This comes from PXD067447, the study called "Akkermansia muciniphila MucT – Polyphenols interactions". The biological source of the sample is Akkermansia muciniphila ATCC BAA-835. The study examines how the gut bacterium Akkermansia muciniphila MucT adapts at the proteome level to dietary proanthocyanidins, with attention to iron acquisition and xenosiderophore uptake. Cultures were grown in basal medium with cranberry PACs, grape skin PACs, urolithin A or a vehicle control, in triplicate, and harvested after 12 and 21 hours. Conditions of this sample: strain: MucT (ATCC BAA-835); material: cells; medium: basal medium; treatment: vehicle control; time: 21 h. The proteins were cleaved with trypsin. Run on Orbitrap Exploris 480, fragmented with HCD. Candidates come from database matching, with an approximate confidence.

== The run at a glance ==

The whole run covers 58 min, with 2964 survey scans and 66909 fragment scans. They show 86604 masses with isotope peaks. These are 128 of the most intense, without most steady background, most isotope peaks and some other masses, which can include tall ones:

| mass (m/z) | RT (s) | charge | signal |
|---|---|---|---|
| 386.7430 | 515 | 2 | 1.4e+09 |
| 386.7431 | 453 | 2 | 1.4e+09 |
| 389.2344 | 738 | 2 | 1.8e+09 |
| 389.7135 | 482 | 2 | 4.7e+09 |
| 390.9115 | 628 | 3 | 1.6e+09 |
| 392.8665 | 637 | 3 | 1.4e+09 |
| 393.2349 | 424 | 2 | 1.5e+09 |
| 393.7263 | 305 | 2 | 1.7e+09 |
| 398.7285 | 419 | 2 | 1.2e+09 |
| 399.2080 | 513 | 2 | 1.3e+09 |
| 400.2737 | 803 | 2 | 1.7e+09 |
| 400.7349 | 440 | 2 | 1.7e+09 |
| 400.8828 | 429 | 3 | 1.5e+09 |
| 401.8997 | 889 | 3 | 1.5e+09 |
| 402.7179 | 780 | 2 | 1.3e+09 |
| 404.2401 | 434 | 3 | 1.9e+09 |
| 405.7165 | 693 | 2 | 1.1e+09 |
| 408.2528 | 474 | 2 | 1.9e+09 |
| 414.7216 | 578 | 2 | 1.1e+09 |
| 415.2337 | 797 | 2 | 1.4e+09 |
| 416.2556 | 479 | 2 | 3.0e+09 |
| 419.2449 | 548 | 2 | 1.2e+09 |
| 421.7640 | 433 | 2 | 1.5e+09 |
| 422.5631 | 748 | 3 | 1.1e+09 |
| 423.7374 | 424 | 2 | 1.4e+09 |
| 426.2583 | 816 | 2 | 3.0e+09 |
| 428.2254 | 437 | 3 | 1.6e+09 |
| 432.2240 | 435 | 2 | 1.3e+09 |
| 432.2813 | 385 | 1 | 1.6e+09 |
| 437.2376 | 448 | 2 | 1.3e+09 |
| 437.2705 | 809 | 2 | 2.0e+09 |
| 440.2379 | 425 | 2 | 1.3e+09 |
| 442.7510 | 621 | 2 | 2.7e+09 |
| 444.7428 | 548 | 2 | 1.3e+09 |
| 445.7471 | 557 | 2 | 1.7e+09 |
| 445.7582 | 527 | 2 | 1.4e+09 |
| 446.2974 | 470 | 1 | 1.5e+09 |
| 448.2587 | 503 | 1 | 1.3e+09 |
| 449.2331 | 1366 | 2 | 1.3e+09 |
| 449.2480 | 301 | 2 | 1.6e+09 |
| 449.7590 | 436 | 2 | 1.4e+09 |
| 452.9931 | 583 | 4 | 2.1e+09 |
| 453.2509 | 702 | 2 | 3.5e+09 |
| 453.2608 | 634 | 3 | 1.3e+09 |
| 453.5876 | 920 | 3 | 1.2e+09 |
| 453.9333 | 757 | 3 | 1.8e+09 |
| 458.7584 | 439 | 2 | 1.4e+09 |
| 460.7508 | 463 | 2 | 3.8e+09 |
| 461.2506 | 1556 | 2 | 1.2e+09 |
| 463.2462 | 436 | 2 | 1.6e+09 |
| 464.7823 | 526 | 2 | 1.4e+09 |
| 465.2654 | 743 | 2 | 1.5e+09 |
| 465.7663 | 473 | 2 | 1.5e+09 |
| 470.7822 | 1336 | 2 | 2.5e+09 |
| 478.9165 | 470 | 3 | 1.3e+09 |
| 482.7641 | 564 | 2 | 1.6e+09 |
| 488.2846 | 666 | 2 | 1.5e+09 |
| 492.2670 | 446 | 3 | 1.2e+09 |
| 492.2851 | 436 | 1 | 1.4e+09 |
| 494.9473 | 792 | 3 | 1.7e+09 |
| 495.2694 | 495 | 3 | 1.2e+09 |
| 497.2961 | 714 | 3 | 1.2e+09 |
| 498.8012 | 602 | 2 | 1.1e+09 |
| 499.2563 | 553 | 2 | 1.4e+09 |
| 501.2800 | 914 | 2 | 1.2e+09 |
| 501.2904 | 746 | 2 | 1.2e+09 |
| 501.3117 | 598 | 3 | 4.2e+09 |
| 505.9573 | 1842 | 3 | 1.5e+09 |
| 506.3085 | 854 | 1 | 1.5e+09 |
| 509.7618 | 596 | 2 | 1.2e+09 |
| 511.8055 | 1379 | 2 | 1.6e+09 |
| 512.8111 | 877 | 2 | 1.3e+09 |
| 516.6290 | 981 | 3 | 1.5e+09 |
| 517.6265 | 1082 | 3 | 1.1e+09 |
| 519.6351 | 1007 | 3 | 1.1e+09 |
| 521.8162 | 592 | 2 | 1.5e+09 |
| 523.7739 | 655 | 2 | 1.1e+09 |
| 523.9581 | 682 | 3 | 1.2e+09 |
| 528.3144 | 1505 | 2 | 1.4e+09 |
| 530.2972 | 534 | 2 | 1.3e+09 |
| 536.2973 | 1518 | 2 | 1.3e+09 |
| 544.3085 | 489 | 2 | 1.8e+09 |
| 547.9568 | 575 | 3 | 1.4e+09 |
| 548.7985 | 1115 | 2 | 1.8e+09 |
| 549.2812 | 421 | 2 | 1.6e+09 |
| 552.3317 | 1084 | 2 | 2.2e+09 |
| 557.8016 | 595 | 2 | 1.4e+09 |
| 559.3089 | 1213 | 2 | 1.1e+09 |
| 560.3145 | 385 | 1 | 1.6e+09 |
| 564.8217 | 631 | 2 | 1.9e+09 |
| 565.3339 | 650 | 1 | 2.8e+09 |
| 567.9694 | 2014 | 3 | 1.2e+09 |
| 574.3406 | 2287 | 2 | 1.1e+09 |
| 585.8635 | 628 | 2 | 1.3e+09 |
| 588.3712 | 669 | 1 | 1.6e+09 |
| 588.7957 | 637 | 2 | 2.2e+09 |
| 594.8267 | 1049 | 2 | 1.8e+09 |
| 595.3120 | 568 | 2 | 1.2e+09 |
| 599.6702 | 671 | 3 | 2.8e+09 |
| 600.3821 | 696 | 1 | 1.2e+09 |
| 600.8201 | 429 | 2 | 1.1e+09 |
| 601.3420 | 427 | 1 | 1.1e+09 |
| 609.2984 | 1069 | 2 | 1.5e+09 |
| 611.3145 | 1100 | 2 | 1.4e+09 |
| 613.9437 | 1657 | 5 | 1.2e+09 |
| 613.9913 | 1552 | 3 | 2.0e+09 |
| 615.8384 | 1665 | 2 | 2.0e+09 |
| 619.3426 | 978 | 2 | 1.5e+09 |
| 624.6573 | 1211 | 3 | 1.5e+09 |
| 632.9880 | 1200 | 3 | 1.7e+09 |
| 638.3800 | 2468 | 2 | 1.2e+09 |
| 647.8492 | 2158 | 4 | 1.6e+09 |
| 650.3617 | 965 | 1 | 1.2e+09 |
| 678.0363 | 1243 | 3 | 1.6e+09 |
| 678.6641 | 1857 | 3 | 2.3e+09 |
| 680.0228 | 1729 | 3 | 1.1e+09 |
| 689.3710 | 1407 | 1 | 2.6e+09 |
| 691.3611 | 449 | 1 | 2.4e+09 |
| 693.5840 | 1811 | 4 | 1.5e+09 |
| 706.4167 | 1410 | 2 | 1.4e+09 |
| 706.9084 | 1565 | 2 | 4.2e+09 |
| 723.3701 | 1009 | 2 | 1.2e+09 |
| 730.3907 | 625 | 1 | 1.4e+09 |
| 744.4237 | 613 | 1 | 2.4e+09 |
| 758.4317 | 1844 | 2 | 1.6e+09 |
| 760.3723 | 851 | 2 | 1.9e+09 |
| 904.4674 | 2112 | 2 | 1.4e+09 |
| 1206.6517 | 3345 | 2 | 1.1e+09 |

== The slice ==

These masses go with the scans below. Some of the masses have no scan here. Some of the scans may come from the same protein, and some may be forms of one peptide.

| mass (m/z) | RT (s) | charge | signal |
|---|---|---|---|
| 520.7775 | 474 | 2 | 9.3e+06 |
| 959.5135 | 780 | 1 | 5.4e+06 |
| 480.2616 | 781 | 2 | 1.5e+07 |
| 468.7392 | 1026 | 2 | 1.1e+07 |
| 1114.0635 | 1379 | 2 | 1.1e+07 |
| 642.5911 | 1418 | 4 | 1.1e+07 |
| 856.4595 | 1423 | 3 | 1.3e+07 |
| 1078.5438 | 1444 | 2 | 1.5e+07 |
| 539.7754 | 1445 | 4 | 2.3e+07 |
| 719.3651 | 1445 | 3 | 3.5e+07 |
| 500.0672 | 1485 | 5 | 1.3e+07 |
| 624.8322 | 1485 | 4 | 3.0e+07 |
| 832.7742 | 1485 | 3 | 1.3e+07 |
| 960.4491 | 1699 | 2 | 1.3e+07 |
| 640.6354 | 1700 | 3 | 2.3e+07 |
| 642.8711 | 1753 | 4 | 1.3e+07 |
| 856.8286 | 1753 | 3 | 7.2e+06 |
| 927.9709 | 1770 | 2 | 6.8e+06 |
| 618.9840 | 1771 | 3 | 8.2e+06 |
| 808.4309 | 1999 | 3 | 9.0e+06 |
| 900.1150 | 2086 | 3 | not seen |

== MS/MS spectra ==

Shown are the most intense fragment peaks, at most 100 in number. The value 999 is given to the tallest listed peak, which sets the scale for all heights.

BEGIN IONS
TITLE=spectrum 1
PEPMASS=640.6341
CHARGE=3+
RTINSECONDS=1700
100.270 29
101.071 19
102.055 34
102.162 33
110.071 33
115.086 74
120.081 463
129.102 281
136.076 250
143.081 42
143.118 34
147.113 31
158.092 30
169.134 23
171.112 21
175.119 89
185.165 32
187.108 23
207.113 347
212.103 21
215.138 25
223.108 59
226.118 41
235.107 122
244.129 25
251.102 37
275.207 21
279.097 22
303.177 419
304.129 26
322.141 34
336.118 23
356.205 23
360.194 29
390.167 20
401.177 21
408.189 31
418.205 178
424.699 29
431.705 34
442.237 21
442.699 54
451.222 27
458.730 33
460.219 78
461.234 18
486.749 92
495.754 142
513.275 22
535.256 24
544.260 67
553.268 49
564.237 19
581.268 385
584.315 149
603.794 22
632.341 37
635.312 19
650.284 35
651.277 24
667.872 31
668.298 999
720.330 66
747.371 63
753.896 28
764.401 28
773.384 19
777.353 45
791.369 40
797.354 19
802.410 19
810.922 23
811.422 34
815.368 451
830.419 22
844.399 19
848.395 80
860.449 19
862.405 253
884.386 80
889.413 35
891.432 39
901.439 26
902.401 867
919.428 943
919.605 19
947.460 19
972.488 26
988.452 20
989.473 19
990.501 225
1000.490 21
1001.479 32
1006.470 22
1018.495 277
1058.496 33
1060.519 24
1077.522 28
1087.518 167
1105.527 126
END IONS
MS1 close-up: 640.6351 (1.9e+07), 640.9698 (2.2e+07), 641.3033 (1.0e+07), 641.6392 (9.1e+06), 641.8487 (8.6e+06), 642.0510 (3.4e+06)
Fragment assignments: [(175.12, "y1"), (303.18, "y3"), (418.21, "y4"), (581.27, "y5"), (668.30, "y6"), (815.37, "y7"), (408.19, "y7^2"), (902.40, "y8"), (1058.50, "y10"), (889.41, "y16^2"), (143.08, "b2"), (356.21, "b4"), (584.32, "b6"), (862.41, "b8"), (431.71, "b8^2"), (919.43, "b9"), (460.22, "b9^2"), (1018.50, "b10"), (1105.53, "b11"), (553.27, "b11^2"), (158.09, "y1-NH3"), (401.18, "y4-NH3"), (564.24, "y5-NH3"), (650.28, "y6-H2O"), (651.28, "y6-NH3"), (797.35, "y7-H2O"), (884.39, "y8-H2O"), (442.70, "y8-H2O^2"), (844.40, "b8-H2O"), (1000.49, "b10-H2O"), (1087.52, "b11-H2O"), (544.26, "b11-H2O^2"), (115.09, "a2"), (891.43, "a9"), (990.50, "a10"), (187.11, "int VS"), (207.11, "int SF-CO"), (223.11, "int SY-CO"), (226.12, "int GVS-H2O"), (235.11, "int SF"), (244.13, "int GVS"), (251.10, "int SY"), (279.10, "int DY"), (304.13, "int SFS-H2O"), (322.14, "int SFS"), (336.12, "int YDG"), (120.08, "immonium F"), (136.08, "immonium Y")]
Top hit: AAGRLDYDGVSFSYDGAR
Confidence: very strong, 99%

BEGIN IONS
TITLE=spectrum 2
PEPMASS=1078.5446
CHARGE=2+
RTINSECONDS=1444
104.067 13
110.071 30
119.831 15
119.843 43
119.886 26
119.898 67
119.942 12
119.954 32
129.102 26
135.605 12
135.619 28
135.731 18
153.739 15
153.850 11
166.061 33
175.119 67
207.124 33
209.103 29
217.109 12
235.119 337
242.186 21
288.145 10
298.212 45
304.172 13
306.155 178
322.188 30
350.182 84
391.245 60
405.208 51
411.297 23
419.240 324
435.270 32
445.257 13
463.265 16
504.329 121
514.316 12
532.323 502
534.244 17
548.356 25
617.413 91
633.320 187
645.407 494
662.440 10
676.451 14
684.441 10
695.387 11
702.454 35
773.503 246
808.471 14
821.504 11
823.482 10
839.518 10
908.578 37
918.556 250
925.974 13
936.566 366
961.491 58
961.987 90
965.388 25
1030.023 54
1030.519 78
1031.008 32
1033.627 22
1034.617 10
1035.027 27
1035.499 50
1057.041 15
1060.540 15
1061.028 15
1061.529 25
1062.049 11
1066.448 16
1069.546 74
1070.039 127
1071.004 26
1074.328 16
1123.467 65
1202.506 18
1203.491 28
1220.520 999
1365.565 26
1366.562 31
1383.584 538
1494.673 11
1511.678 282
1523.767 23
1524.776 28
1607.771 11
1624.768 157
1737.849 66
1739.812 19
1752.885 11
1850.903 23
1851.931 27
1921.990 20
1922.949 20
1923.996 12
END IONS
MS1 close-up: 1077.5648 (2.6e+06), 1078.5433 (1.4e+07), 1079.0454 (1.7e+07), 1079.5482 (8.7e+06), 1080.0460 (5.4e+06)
Fragment assignments: [(175.12, "y1"), (405.21, "y3"), (633.32, "y5"), (1066.45, "y9"), (1123.47, "y10"), (1220.52, "y11"), (1383.58, "y12"), (1511.68, "y13"), (1624.77, "y14"), (1737.85, "y15"), (925.97, "y16^2"), (961.49, "y17^2"), (1030.02, "y18^2"), (235.12, "b2"), (306.16, "b3"), (419.24, "b4"), (532.32, "b5"), (645.41, "b6"), (773.50, "b7"), (936.57, "b8"), (1033.63, "b9"), (1523.77, "b14"), (1202.51, "y11-H2O"), (1203.49, "y11-NH3"), (1365.57, "y12-H2O"), (1366.56, "y12-NH3"), (217.11, "b2-H2O"), (288.15, "b3-H2O"), (514.32, "b5-H2O"), (918.56, "b8-H2O"), (207.12, "a2"), (391.25, "a4"), (504.33, "a5"), (617.41, "a6"), (1069.55, "precursor-H2O^2"), (1070.04, "precursor-NH3^2"), (209.10, "int HA"), (242.19, "int LK"), (298.21, "int ALL"), (322.19, "int HAL"), (411.30, "int ALLL"), (435.27, "int HALL"), (110.07, "immonium H"), (961.99, "y17^2 isotope"), (1030.52, "y18^2 isotope"), (1524.78, "b14 isotope")]
Top hit: PHALLLKYPGTNCDVETER
Confidence: very strong, 99%

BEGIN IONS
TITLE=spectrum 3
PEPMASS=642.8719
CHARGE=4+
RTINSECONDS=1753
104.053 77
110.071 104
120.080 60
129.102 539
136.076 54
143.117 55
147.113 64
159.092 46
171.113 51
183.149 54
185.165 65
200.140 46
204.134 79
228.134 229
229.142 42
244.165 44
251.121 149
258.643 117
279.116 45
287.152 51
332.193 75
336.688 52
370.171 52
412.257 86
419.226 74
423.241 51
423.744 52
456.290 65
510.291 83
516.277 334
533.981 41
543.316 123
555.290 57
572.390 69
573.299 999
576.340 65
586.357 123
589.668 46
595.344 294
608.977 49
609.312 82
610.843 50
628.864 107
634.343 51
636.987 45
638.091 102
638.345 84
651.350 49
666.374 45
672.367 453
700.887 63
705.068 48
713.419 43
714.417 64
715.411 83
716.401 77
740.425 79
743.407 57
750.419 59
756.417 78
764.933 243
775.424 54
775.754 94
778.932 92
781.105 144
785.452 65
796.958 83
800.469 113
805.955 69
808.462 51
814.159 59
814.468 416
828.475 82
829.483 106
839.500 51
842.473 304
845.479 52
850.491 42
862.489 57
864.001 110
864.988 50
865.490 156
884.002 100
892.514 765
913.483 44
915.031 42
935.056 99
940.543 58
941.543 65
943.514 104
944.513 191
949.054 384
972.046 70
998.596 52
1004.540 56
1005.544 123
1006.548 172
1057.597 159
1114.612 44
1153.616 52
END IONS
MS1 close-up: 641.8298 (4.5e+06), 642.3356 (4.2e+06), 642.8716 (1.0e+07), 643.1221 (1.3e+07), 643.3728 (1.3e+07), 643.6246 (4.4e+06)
Fragment assignments: [(147.11, "y1"), (204.13, "y2"), (332.19, "y4"), (419.23, "y5"), (516.28, "y6"), (258.64, "y6^2"), (573.30, "y7"), (287.15, "y7^2"), (672.37, "y8"), (336.69, "y8^2"), (785.45, "y9"), (842.47, "y10"), (941.54, "y11"), (796.96, "y17^2"), (865.49, "y18^2"), (915.03, "y19^2"), (972.05, "y20^2"), (705.07, "y22^3"), (1114.61, "y23^2"), (743.41, "y23^3"), (781.11, "y24^3"), (610.84, "y25^4"), (740.43, "b7"), (839.50, "b8"), (764.93, "b14^2"), (510.29, "b14^3"), (814.47, "b15^2"), (543.32, "b15^3"), (864.00, "b16^2"), (576.34, "b16^3"), (892.51, "b17^2"), (595.34, "b17^3"), (949.05, "b18^2"), (998.60, "b19^2"), (129.10, "y1-H2O"), (555.29, "y7-H2O"), (756.42, "b14-NH3^2"), (805.96, "b15-NH3^2"), (884.00, "b17-NH3^2"), (940.54, "b18-NH3^2"), (143.12, "int GI-CO"), (171.11, "int GI"), (200.14, "int IN-CO"), (228.13, "int IN"), (370.17, "int PSGAG"), (110.07, "immonium H")]
Top hit: KVLDGINVHIRPGEVVGLVGPSGAGK
Confidence: very strong, 99%

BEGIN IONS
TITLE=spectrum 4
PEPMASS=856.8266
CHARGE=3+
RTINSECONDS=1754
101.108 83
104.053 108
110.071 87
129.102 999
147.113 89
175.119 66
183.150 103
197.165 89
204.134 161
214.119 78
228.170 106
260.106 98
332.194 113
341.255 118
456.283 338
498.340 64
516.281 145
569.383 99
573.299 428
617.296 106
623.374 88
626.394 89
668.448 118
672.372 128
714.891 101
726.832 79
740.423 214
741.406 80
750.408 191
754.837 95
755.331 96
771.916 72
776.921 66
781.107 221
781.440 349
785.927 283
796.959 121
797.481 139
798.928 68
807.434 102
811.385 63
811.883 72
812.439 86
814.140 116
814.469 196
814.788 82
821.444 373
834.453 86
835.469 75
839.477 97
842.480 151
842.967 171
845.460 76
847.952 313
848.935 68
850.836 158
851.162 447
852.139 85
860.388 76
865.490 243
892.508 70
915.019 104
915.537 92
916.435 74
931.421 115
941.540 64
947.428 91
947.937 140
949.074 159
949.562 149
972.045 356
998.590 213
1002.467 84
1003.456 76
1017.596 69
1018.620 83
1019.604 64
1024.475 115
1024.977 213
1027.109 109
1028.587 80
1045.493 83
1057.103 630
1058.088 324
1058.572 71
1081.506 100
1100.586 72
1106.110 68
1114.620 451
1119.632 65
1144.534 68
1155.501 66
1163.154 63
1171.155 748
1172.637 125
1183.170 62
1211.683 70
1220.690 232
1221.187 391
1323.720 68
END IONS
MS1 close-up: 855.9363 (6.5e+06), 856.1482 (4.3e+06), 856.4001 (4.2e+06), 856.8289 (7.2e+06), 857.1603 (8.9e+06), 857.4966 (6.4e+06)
Same neutral mass as scan 3, in a different charge state and at about the same time. Recurring here: that scan's y10, y11, y17^2, y18^2, y19^2, y20^2, y23^2 and y24^3.
Fragment assignments: [(147.11, "y1"), (204.13, "y2"), (332.19, "y4"), (516.28, "y6"), (573.30, "y7"), (672.37, "y8"), (842.48, "y10"), (941.54, "y11"), (1323.72, "y15"), (796.96, "y17^2"), (865.49, "y18^2"), (915.02, "y19^2"), (972.05, "y20^2"), (1028.59, "y21^2"), (1057.10, "y22^2"), (1114.62, "y23^2"), (1171.16, "y24^2"), (781.11, "y24^3"), (1220.69, "y25^2"), (228.17, "b2"), (341.26, "b3"), (456.28, "b4"), (626.39, "b6"), (740.42, "b7"), (623.37, "b11^2"), (814.47, "b15^2"), (892.51, "b17^2"), (998.59, "b19^2"), (1027.11, "b20^2"), (1183.17, "b24^2"), (1211.68, "b25^2"), (129.10, "y1-H2O"), (1106.11, "y23-NH3^2"), (101.11, "a1"), (851.16, "precursor-NH3^3"), (214.12, "int NV"), (110.07, "immonium H"), (781.44, "y24^3 isotope"), (1221.19, "y25^2 isotope")]
Top hit: KVLDGINVHIRPGEVVGLVGPSGAGK
Confidence: very strong, 99%

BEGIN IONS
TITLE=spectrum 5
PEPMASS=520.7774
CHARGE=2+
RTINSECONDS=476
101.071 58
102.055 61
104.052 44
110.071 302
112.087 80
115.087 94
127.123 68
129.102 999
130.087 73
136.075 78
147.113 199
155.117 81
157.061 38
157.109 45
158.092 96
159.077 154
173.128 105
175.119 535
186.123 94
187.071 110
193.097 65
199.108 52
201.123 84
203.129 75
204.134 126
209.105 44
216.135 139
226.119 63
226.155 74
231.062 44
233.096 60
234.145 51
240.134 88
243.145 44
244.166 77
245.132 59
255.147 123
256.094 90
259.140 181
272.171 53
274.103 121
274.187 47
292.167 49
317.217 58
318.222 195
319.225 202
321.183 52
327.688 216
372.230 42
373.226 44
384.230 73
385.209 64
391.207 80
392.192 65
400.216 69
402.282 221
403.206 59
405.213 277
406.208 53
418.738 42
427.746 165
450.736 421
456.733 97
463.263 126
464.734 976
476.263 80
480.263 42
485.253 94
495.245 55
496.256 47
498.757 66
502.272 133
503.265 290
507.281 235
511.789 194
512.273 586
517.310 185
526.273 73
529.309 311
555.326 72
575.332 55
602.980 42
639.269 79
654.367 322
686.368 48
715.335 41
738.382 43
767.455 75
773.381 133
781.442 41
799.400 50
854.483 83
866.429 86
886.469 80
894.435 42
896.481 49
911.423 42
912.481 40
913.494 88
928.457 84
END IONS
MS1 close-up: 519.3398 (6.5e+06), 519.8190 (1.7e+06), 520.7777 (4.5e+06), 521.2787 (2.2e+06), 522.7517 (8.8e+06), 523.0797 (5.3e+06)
Fragment assignments: [(147.11, "y1"), (402.28, "y3"), (517.31, "y4"), (654.37, "y5"), (327.69, "y5^2"), (767.46, "y6"), (384.23, "y6^2"), (854.48, "y7"), (427.75, "y7^2"), (463.26, "y8^2"), (187.07, "b2"), (274.10, "b3"), (639.27, "b6"), (894.44, "b8"), (129.10, "y1-H2O"), (130.09, "y1-NH3"), (418.74, "y7-H2O^2"), (256.09, "b3-H2O"), (159.08, "a2"), (110.07, "immonium H"), (112.09, "immonium R-NH3")]
Top hit: DASLHDVRK
Confidence: very strong, 99%

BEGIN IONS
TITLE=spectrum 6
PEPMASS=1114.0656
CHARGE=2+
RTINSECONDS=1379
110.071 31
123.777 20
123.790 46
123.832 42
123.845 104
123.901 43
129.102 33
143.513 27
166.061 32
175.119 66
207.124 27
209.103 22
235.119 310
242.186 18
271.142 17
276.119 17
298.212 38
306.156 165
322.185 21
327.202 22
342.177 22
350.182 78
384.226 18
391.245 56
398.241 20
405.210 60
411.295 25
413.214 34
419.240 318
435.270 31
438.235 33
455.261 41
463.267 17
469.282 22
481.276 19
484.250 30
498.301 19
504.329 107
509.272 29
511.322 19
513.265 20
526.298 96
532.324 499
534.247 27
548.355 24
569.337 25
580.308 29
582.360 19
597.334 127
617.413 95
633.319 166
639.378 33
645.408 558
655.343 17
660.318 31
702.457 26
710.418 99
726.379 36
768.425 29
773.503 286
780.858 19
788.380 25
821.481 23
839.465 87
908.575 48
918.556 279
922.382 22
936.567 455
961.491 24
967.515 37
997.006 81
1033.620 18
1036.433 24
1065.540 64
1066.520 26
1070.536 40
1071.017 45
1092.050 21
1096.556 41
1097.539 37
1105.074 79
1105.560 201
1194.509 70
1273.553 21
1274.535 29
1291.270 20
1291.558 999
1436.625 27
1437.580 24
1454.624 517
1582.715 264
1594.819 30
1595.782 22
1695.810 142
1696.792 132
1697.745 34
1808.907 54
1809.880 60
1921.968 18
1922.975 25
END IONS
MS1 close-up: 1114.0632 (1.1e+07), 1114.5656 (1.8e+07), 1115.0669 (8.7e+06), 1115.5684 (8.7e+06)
Compared with scan 2, this peptide measures about 71.04 Da heavier. The peaks in common include that scan's b5, b6, b7, b8, b9, y1, y3 and y5. Moved by the same mass: that scan's y10 to 1194.51, y11 to 1291.56, y12 to 1454.62, y13 to 1582.72, y14 to 1695.81.
Fragment assignments: [(175.12, "y1"), (405.21, "y3"), (534.25, "y4"), (633.32, "y5"), (1036.43, "y8"), (1194.51, "y10"), (1291.56, "y11"), (1454.62, "y12"), (1582.72, "y13"), (1695.81, "y14"), (1921.97, "y16"), (961.49, "y16^2"), (997.01, "y17^2"), (1065.54, "y18^2"), (235.12, "b2"), (306.16, "b3"), (419.24, "b4"), (532.32, "b5"), (645.41, "b6"), (773.50, "b7"), (936.57, "b8"), (1033.62, "b9"), (1273.55, "y11-H2O"), (1274.54, "y11-NH3"), (918.56, "b8-H2O"), (207.12, "a2"), (391.25, "a4"), (504.33, "a5"), (617.41, "a6"), (908.58, "a8"), (209.10, "int HA"), (242.19, "int LK"), (298.21, "int ALL"), (322.19, "int HAL"), (411.30, "int ALLL"), (435.27, "int HALL"), (110.07, "immonium H"), (1922.98, "y16 isotope")]
Top hit: PHALLLKYPGTNC[Propionamide]DVETER
Confidence: moderate, 75%
Alternative assignments: another sequence or form - very weak, 25%

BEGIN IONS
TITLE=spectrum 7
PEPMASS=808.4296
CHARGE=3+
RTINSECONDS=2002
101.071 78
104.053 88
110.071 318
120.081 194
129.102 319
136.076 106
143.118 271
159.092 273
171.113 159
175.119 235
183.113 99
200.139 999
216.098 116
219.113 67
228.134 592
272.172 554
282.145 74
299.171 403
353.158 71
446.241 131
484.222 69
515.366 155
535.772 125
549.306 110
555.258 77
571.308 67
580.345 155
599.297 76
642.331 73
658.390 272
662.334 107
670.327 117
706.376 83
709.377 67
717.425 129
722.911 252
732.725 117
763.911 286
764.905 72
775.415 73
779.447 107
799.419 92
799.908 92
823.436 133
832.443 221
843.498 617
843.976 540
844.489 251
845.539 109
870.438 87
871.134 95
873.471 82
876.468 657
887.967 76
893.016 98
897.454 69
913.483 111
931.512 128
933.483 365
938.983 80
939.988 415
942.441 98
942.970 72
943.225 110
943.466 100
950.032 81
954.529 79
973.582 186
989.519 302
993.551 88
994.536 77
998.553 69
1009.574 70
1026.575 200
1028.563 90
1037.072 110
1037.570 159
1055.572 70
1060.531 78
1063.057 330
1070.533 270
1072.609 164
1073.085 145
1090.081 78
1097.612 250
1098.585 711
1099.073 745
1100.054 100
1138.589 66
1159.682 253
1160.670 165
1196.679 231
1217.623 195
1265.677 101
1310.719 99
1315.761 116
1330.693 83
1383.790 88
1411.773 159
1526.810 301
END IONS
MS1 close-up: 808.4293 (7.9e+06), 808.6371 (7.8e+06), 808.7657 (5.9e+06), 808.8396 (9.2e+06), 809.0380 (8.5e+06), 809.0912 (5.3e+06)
Fragment assignments: [(175.12, "y1"), (662.33, "y5"), (775.42, "y6"), (876.47, "y7"), (933.48, "y8"), (1070.53, "y9"), (535.77, "y9^2"), (1217.62, "y10"), (1330.69, "y11"), (1526.81, "y13"), (763.91, "y13^2"), (832.44, "y14^2"), (939.99, "y16^2"), (989.52, "y17^2"), (1063.06, "y18^2"), (1098.59, "y19^2"), (228.13, "b2"), (299.17, "b3"), (446.24, "b4"), (897.45, "b8"), (706.38, "y12-H2O^2"), (823.44, "y14-H2O^2"), (887.97, "y15-NH3^2"), (282.15, "b3-NH3"), (200.14, "a2"), (216.10, "int SQ"), (219.11, "int AF"), (353.16, "int SQH"), (101.07, "immonium Q"), (104.05, "immonium M"), (110.07, "immonium H"), (120.08, "immonium F")]
Top hit: NIAFVSQHPVLFHGTIMENIR
Confidence: very strong, 99%

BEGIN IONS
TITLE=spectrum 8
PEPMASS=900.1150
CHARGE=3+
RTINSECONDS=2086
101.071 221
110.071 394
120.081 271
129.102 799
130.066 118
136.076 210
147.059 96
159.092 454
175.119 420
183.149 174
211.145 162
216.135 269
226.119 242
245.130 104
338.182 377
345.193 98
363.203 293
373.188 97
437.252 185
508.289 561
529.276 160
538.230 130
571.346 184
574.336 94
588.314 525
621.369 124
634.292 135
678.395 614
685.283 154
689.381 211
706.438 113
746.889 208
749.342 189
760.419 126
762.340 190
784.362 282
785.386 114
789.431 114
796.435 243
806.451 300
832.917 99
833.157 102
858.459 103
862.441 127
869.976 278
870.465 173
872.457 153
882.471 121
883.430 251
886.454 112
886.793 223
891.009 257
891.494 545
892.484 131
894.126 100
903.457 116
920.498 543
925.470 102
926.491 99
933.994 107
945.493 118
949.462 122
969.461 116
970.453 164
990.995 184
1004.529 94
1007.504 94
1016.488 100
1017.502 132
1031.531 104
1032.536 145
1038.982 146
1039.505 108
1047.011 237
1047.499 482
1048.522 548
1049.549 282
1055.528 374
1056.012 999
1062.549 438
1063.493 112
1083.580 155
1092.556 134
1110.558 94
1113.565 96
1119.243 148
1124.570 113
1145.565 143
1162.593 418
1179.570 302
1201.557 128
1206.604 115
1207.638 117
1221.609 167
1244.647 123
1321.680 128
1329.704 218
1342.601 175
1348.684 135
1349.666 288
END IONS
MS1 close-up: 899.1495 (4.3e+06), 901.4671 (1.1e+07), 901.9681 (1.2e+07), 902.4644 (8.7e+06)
Fragment assignments: -
Top hit: unidentified
A peptide near this m/z would explain some peaks: SKFPQPPYFEQWNQNQGIAVYR/3 at m/z 899.78, with y1 175.12, b2 216.14, y2 338.18, b3 363.20, y3 437.25, y4 508.29, b5 588.31, y5 621.37, y6 678.40, y7 806.45, y8 920.50, b9 1092.56, y10 1162.59, y11 1348.68

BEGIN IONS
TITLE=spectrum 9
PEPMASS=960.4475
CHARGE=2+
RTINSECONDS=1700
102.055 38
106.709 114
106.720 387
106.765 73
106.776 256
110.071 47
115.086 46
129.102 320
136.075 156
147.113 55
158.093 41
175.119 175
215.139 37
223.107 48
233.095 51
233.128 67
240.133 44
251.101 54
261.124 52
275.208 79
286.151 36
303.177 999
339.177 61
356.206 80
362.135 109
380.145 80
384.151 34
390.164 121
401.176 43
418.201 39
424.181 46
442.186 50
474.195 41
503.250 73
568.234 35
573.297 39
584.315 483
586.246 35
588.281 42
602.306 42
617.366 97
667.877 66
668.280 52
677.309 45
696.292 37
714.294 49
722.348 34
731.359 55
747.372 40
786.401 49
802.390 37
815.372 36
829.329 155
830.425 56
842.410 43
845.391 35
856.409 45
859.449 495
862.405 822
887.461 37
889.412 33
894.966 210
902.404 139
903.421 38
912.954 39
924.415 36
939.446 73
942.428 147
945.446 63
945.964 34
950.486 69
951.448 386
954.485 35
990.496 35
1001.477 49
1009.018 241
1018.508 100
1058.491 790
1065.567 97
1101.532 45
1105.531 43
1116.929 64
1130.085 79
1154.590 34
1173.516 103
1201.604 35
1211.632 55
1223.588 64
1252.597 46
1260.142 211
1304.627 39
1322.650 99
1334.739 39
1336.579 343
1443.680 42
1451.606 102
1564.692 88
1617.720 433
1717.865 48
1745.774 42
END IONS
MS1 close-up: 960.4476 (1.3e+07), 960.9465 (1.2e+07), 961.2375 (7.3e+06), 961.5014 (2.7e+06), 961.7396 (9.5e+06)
Same neutral mass as scan 1, in a different charge state and at about the same time. Recurring here: scan 1's b11, y1, y3, y4, y7, y8, y10 and y16^2.
Fragment assignments: [(175.12, "y1"), (303.18, "y3"), (418.20, "y4"), (815.37, "y7"), (902.40, "y8"), (1001.48, "y9"), (1058.49, "y10"), (1173.52, "y11"), (1336.58, "y12"), (1451.61, "y13"), (1564.69, "y14"), (889.41, "y16^2"), (356.21, "b4"), (584.32, "b6"), (747.37, "b7"), (862.41, "b8"), (1105.53, "b11"), (1252.60, "b12"), (1617.72, "b15"), (1745.77, "b17"), (158.09, "y1-NH3"), (286.15, "y3-NH3"), (401.18, "y4-NH3"), (339.18, "b4-NH3"), (115.09, "a2"), (951.45, "precursor-H2O^2"), (223.11, "int SY-CO"), (251.10, "int SY"), (136.08, "immonium Y")]
Top hit: AAGRLDYDGVSFSYDGAR
Confidence: very strong, 99%

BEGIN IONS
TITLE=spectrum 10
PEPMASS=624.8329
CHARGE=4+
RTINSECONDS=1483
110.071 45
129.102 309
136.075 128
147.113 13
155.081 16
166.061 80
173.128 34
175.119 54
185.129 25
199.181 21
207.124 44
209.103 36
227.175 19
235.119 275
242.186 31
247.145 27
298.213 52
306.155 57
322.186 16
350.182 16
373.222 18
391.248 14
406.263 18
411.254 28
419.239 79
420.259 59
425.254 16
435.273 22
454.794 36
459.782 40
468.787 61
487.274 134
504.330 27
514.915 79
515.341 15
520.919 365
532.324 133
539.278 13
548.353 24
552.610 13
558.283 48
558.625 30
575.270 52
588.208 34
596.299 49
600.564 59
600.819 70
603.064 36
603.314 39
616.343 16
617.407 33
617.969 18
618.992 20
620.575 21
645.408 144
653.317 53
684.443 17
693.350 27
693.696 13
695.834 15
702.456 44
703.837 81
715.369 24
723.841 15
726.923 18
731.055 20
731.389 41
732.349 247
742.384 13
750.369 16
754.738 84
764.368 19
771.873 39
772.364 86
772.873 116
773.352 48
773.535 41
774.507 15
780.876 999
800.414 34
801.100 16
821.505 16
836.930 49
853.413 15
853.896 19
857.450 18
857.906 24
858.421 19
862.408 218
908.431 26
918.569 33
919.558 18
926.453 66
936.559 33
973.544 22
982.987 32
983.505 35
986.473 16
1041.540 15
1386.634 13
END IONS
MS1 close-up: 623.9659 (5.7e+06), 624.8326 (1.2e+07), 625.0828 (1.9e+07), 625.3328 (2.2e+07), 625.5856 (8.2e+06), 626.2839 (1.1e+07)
Against scan 2, the neutral mass is about 340.23 Da heavier. The peaks in common include scan 2's b2, b3, b4, b5, b6, b8 and y1. Shifted by that mass: that scan's y5 to 973.54 (y8 here).
Fragment assignments: [(175.12, "y1"), (515.34, "y4"), (373.22, "y6^2"), (973.54, "y8"), (487.27, "y8^2"), (596.30, "y10^2"), (653.32, "y11^2"), (703.84, "y12^2"), (732.35, "y13^2"), (780.88, "y14^2"), (520.92, "y14^3"), (862.41, "y15^2"), (575.27, "y15^3"), (926.45, "y16^2"), (617.97, "y16^3"), (982.99, "y17^2"), (731.06, "y19^3"), (754.74, "y20^3"), (800.41, "y21^3"), (600.56, "y21^4"), (235.12, "b2"), (306.16, "b3"), (419.24, "b4"), (532.32, "b5"), (645.41, "b6"), (936.56, "b8"), (468.79, "b8^2"), (857.45, "y7-NH3"), (723.84, "y13-NH3^2"), (771.87, "y14-H2O^2"), (772.36, "y14-NH3^2"), (853.90, "y15-NH3^2"), (459.78, "b8-H2O^2"), (207.12, "a2"), (391.25, "a4"), (504.33, "a5"), (620.58, "precursor-NH3^4"), (155.08, "int PG"), (185.13, "int AL"), (199.18, "int LL-CO"), (209.10, "int HA"), (227.18, "int LL"), (242.19, "int LK"), (298.21, "int ALL"), (322.19, "int HAL"), (435.27, "int HALL"), (588.21, "int PGTNCD"), (110.07, "immonium H"), (136.08, "immonium Y"), (600.82, "y21^4 isotope"), (731.39, "y19^3 isotope"), (772.87, "y14-NH3^2 isotope")]
Top hit: PHALLLKYPGTNCDVETERALR
Confidence: very strong, 99%

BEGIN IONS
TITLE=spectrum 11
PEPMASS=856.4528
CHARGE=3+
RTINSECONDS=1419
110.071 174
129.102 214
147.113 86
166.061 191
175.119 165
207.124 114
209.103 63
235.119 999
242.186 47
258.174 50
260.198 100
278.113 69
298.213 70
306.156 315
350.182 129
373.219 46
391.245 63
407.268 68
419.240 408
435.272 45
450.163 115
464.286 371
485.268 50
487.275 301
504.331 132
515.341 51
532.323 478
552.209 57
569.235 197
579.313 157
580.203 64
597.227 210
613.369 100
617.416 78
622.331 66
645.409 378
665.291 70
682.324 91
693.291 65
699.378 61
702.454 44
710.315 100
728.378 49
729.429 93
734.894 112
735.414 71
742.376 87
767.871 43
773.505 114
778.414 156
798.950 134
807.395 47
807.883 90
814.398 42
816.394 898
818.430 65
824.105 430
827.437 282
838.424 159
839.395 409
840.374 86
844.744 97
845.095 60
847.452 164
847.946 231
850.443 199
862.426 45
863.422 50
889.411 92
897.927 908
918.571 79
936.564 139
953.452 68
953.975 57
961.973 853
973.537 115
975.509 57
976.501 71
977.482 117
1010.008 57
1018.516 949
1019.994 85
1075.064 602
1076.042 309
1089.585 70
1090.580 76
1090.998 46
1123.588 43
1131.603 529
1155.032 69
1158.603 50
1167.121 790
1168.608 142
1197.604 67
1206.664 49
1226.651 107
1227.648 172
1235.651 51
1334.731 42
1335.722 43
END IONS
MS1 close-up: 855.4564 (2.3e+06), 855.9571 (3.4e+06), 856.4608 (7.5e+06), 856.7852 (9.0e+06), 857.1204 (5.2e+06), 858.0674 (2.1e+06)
Relative to scan 10, this peptide measures about 71.03 Da heavier. Shared peaks include scan 10's b5, b6, b8, y1, y4, y6^2, y8 and y8^2. Shifted by that mass, divided by the ion's charge: that scan's y13^2 to 767.87, y14^2 to 816.39, y15^2 to 897.93, y16^2 to 961.97, y17^2 to 1018.52.
Fragment assignments: [(175.12, "y1"), (515.34, "y4"), (258.17, "y4^2"), (373.22, "y6^2"), (973.54, "y8"), (487.28, "y8^2"), (767.87, "y13^2"), (816.39, "y14^2"), (897.93, "y15^2"), (961.97, "y16^2"), (1018.52, "y17^2"), (1075.06, "y18^2"), (1131.60, "y19^2"), (1167.12, "y20^2"), (778.41, "y20^3"), (1235.65, "y21^2"), (824.11, "y21^3"), (235.12, "b2"), (306.16, "b3"), (419.24, "b4"), (532.32, "b5"), (645.41, "b6"), (773.51, "b7"), (936.56, "b8"), (807.40, "y14-H2O^2"), (807.88, "y14-NH3^2"), (889.41, "y15-NH3^2"), (953.45, "y16-NH3^2"), (1010.01, "y17-NH3^2"), (1158.60, "y20-NH3^2"), (1226.65, "y21-H2O^2"), (953.98, "b17-NH3^2"), (207.12, "a2"), (391.25, "a4"), (504.33, "a5"), (617.42, "a6"), (850.44, "precursor-H2O^3"), (209.10, "int HA"), (242.19, "int LK"), (298.21, "int ALL"), (435.27, "int HALL"), (110.07, "immonium H")]
Top hit: PHALLLKYPGTNC[Propionamide]DVETERALR
Confidence: moderate, 70%
Alternative assignments: another sequence or form - very weak, 30%

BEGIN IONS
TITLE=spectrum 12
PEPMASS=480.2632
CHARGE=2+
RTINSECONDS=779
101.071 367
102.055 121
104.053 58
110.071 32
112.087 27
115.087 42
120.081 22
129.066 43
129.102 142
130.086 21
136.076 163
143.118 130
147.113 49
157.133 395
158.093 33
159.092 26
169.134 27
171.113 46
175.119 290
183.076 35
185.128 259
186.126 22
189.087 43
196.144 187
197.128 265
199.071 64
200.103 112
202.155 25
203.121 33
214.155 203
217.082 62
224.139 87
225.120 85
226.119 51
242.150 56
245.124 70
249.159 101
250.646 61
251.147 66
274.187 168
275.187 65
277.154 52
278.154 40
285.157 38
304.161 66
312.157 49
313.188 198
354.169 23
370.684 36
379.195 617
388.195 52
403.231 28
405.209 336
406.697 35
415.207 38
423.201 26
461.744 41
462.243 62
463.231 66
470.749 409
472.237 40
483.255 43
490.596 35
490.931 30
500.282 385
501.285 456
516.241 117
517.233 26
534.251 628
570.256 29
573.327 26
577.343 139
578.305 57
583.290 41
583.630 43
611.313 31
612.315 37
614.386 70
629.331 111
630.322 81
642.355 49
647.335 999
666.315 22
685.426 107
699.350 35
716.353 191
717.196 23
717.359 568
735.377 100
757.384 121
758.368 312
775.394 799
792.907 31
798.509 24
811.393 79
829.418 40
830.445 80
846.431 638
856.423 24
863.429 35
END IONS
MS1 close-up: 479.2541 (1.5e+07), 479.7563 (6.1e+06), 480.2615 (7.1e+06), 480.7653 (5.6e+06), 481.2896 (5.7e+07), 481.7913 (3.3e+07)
Fragment assignments: [(175.12, "y1"), (304.16, "y2"), (405.21, "y3"), (534.25, "y4"), (647.34, "y5"), (775.39, "y6"), (846.43, "y7"), (185.13, "b2"), (313.19, "b3"), (158.09, "y1-NH3"), (516.24, "y4-H2O"), (757.38, "y6-H2O"), (758.37, "y6-NH3"), (379.20, "y6-H2O^2"), (415.21, "y7-NH3^2"), (157.13, "a2"), (200.10, "int AQ"), (214.16, "int QL-CO"), (242.15, "int QL"), (472.24, "int QLET"), (101.07, "immonium Q"), (102.06, "immonium E"), (112.09, "immonium R-NH3")]
Top hit: LAQLETER
Confidence: very strong, 99%

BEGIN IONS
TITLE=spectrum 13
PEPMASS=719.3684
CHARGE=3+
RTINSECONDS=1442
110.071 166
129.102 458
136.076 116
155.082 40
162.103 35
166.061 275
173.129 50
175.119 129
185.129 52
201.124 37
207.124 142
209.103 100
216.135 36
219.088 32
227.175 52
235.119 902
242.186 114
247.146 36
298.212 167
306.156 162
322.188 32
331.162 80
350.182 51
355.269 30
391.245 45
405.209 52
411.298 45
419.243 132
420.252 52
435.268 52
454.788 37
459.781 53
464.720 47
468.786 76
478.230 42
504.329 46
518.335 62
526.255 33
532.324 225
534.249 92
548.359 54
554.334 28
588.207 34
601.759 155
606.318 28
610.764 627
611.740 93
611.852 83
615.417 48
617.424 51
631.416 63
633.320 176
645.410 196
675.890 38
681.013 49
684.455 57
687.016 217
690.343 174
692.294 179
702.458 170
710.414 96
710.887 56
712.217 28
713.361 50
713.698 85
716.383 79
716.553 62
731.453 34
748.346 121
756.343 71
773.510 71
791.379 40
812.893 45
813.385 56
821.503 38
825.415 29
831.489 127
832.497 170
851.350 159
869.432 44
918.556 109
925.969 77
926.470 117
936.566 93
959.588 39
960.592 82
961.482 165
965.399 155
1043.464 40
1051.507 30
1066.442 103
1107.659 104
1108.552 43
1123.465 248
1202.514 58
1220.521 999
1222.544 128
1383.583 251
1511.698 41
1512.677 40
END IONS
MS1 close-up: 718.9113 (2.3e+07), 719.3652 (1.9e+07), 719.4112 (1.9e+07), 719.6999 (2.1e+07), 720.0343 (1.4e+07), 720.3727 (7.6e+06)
Same neutral mass as scan 2, at another charge and at about the same time. The peaks in common include that scan's y3, y5, y9, y10, y11, y12, y16^2 and y17^2.
Fragment assignments: [(175.12, "y1"), (405.21, "y3"), (534.25, "y4"), (633.32, "y5"), (748.35, "y6"), (851.35, "y7"), (965.40, "y8"), (1066.44, "y9"), (1123.47, "y10"), (1220.52, "y11"), (610.76, "y11^2"), (1383.58, "y12"), (692.29, "y12^2"), (756.34, "y13^2"), (812.89, "y14^2"), (869.43, "y15^2"), (925.97, "y16^2"), (961.48, "y17^2"), (687.02, "y18^3"), (235.12, "b2"), (306.16, "b3"), (419.24, "b4"), (532.32, "b5"), (645.41, "b6"), (773.51, "b7"), (936.57, "b8"), (468.79, "b8^2"), (1202.51, "y11-H2O"), (601.76, "y11-H2O^2"), (918.56, "b8-H2O"), (459.78, "b8-H2O^2"), (207.12, "a2"), (391.25, "a4"), (504.33, "a5"), (713.36, "precursor-H2O^3"), (155.08, "int PG"), (185.13, "int AL"), (209.10, "int HA"), (227.18, "int LL"), (242.19, "int LK"), (298.21, "int ALL"), (322.19, "int HAL"), (355.27, "int LLK"), (411.30, "int ALLL"), (435.27, "int HALL"), (518.34, "int LLKY"), (588.21, "int PGTNCD"), (110.07, "immonium H"), (136.08, "immonium Y"), (713.70, "precursor-H2O^3 isotope"), (926.47, "y16^2 isotope")]
Top hit: PHALLLKYPGTNCDVETER
Confidence: very strong, 99%
Probably mixed in: SKDFKTDILTIR/2 at m/z 718.91, with b2 216.14, b3 331.16, b4 478.23, y5 615.42, y7 831.49, y8 959.59

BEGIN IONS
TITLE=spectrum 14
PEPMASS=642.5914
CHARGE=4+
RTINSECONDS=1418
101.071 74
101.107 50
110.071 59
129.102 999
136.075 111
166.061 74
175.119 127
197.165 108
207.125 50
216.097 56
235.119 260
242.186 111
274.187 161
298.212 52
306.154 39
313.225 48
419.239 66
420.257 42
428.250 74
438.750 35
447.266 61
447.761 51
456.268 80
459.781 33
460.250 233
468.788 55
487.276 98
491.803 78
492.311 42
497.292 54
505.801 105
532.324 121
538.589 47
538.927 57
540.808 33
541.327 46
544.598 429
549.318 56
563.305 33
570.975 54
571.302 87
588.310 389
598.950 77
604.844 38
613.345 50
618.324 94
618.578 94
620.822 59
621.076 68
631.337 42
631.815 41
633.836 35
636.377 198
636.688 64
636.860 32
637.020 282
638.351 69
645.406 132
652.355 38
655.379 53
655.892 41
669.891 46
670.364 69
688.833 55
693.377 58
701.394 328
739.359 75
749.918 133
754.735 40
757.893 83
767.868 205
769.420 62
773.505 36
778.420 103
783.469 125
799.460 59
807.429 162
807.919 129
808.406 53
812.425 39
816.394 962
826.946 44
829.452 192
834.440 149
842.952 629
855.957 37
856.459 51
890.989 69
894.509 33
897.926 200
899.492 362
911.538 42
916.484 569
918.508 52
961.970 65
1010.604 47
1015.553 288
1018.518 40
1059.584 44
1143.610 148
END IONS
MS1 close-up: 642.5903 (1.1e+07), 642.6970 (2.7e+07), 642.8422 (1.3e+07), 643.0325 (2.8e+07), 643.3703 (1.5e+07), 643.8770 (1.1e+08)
Compared with scan 10, this peptide measures about 71.03 Da heavier. The peaks in common include that scan's b2, b3, b4, b5, b6, b8^2, y1 and y8^2. Shifted by that mass, divided by the ion's charge: that scan's y10^2 to 631.82, y11^2 to 688.83, y12^2 to 739.36, y13^2 to 767.87, y14^2 to 816.39.
Fragment assignments: [(175.12, "y1"), (487.28, "y8^2"), (631.82, "y10^2"), (688.83, "y11^2"), (739.36, "y12^2"), (767.87, "y13^2"), (816.39, "y14^2"), (544.60, "y14^3"), (897.93, "y15^2"), (598.95, "y15^3"), (961.97, "y16^2"), (1018.52, "y17^2"), (754.74, "y19^3"), (778.42, "y20^3"), (618.32, "y21^4"), (235.12, "b2"), (306.15, "b3"), (419.24, "b4"), (532.32, "b5"), (645.41, "b6"), (773.51, "b7"), (468.79, "b8^2"), (856.46, "y7-H2O"), (459.78, "b8-H2O^2"), (207.13, "a2"), (298.21, "int ALL"), (101.11, "immonium K"), (110.07, "immonium H"), (136.08, "immonium Y"), (618.58, "y21^4 isotope")]
Top hit: PHALLLKYPGTNC[Propionamide]DVETERALR
Confidence: moderate, 70%
Alternative assignments: another sequence or form - very weak, 30%

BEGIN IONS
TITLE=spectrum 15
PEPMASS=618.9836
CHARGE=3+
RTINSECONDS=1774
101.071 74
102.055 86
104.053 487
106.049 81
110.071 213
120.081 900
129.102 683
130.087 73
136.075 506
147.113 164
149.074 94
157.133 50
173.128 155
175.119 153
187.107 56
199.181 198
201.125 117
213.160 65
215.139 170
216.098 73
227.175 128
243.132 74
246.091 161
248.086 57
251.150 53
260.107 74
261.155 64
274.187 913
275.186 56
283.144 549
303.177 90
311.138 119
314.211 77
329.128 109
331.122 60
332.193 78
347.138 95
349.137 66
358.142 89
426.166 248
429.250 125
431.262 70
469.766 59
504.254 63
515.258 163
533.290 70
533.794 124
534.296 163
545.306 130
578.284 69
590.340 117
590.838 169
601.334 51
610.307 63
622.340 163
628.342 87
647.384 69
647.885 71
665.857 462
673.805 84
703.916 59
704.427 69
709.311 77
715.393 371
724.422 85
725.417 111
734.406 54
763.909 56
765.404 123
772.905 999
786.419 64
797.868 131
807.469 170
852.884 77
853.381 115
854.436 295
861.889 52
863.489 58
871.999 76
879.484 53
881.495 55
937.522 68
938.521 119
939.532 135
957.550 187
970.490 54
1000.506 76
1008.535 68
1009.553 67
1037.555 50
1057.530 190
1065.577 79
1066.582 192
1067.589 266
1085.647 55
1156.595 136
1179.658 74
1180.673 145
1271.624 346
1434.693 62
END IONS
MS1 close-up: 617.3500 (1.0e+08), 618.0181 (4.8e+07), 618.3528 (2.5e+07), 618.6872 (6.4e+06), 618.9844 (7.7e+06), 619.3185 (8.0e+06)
Fragment assignments: [(175.12, "y1"), (274.19, "y2"), (545.31, "y5"), (622.34, "y12^2"), (665.86, "y13^2"), (715.39, "y14^2"), (772.91, "y15^2"), (854.44, "y16^2"), (311.14, "b2"), (426.17, "b3"), (283.14, "a2"), (216.10, "int SGA"), (120.08, "immonium F"), (136.08, "immonium Y")]
Top hit: FYDVSSGALRVDGVDVR
Confidence: very strong, 99%

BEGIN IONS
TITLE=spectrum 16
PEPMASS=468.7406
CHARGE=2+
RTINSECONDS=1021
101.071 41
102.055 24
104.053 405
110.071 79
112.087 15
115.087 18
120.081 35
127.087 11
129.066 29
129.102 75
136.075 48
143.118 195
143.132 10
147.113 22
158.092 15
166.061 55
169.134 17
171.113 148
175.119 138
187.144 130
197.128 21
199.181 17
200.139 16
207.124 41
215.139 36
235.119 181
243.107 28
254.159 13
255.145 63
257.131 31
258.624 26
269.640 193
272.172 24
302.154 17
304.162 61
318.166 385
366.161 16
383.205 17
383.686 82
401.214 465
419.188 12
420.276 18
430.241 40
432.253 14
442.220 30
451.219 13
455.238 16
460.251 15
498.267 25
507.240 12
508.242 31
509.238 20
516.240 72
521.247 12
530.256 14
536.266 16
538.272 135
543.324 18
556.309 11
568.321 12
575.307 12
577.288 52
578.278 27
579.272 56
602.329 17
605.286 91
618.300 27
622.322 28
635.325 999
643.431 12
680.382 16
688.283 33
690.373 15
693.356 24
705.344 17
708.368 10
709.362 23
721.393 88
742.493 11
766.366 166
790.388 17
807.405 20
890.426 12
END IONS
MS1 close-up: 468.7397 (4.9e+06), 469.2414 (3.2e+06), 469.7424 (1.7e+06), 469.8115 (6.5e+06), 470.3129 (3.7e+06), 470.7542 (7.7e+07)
Fragment assignments: [(175.12, "y1"), (304.16, "y2"), (401.21, "y3"), (538.27, "y4"), (269.64, "y4^2"), (635.33, "y5"), (318.17, "y5^2"), (766.37, "y6"), (383.69, "y6^2"), (171.11, "b2"), (302.15, "b3"), (536.27, "b5"), (158.09, "y1-NH3"), (383.21, "y3-H2O"), (521.25, "y4-NH3"), (618.30, "y5-NH3"), (143.12, "a2"), (207.12, "int PH-CO"), (235.12, "int PH"), (366.16, "int MPH"), (102.06, "immonium E"), (104.05, "immonium M"), (110.07, "immonium H"), (112.09, "immonium R-NH3")]
Top hit: GLMPHPER
Confidence: very strong, 99%

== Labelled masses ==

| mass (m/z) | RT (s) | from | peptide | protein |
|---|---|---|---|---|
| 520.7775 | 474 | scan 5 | DASLHDVRK | ABC transporter related (B2ULV6) |
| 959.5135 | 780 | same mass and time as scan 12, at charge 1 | LAQLETER | Phosphoribosylformylglycinamidine synthase (B2UP03) |
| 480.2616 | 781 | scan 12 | LAQLETER | Phosphoribosylformylglycinamidine synthase (B2UP03) |
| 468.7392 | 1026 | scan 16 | GLMPHPER | Phosphoribosylformylglycinamidine synthase (B2UP03) |
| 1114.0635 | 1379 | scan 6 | PHALLLKYPGTNC[Propionamide]DVETER (uncertain) | Phosphoribosylformylglycinamidine synthase (B2UP03), if the peptide is right |
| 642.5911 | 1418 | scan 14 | PHALLLKYPGTNC[Propionamide]DVETERALR (uncertain) | Phosphoribosylformylglycinamidine synthase (B2UP03), if the peptide is right |
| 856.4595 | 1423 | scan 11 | PHALLLKYPGTNC[Propionamide]DVETERALR (uncertain) | Phosphoribosylformylglycinamidine synthase (B2UP03), if the peptide is right |
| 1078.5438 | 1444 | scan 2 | PHALLLKYPGTNCDVETER | Phosphoribosylformylglycinamidine synthase (B2UP03) |
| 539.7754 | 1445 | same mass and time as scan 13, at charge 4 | PHALLLKYPGTNCDVETER | Phosphoribosylformylglycinamidine synthase (B2UP03) |
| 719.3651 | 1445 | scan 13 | PHALLLKYPGTNCDVETER | Phosphoribosylformylglycinamidine synthase (B2UP03) |
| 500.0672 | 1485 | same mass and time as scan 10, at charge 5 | PHALLLKYPGTNCDVETERALR | Phosphoribosylformylglycinamidine synthase (B2UP03) |
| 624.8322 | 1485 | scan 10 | PHALLLKYPGTNCDVETERALR | Phosphoribosylformylglycinamidine synthase (B2UP03) |
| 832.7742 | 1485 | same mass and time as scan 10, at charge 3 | PHALLLKYPGTNCDVETERALR | Phosphoribosylformylglycinamidine synthase (B2UP03) |
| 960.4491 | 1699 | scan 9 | AAGRLDYDGVSFSYDGAR | ABC transporter related (B2ULV6) |
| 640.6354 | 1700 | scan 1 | AAGRLDYDGVSFSYDGAR | ABC transporter related (B2ULV6) |
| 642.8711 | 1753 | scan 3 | KVLDGINVHIRPGEVVGLVGPSGAGK | ABC transporter related (B2ULV6) |
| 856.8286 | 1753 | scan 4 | KVLDGINVHIRPGEVVGLVGPSGAGK | ABC transporter related (B2ULV6) |
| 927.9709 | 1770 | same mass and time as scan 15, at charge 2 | FYDVSSGALRVDGVDVR | ABC transporter related (B2ULV6) |
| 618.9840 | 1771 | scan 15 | FYDVSSGALRVDGVDVR | ABC transporter related (B2ULV6) |
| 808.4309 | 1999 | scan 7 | NIAFVSQHPVLFHGTIMENIR | ABC transporter related (B2ULV6) |
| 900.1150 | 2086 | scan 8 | no label | - |

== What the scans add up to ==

- Scans 1, 3, 4, 5, 7, 9 and 15: 5 peptides of ABC transporter related (Amuc_0156, B2ULV6). These scans cover residues 353-396 and 406-452 of its 594 residues.
- Scans 2, 10, 12, 13 and 16: 4 peptides of Phosphoribosylformylglycinamidine synthase (Amuc_0535, B2UP03). These scans cover residues 2-23, 65-72 and 195-202 of its 235 residues. Scans 6, 11 and 14 may belong here too.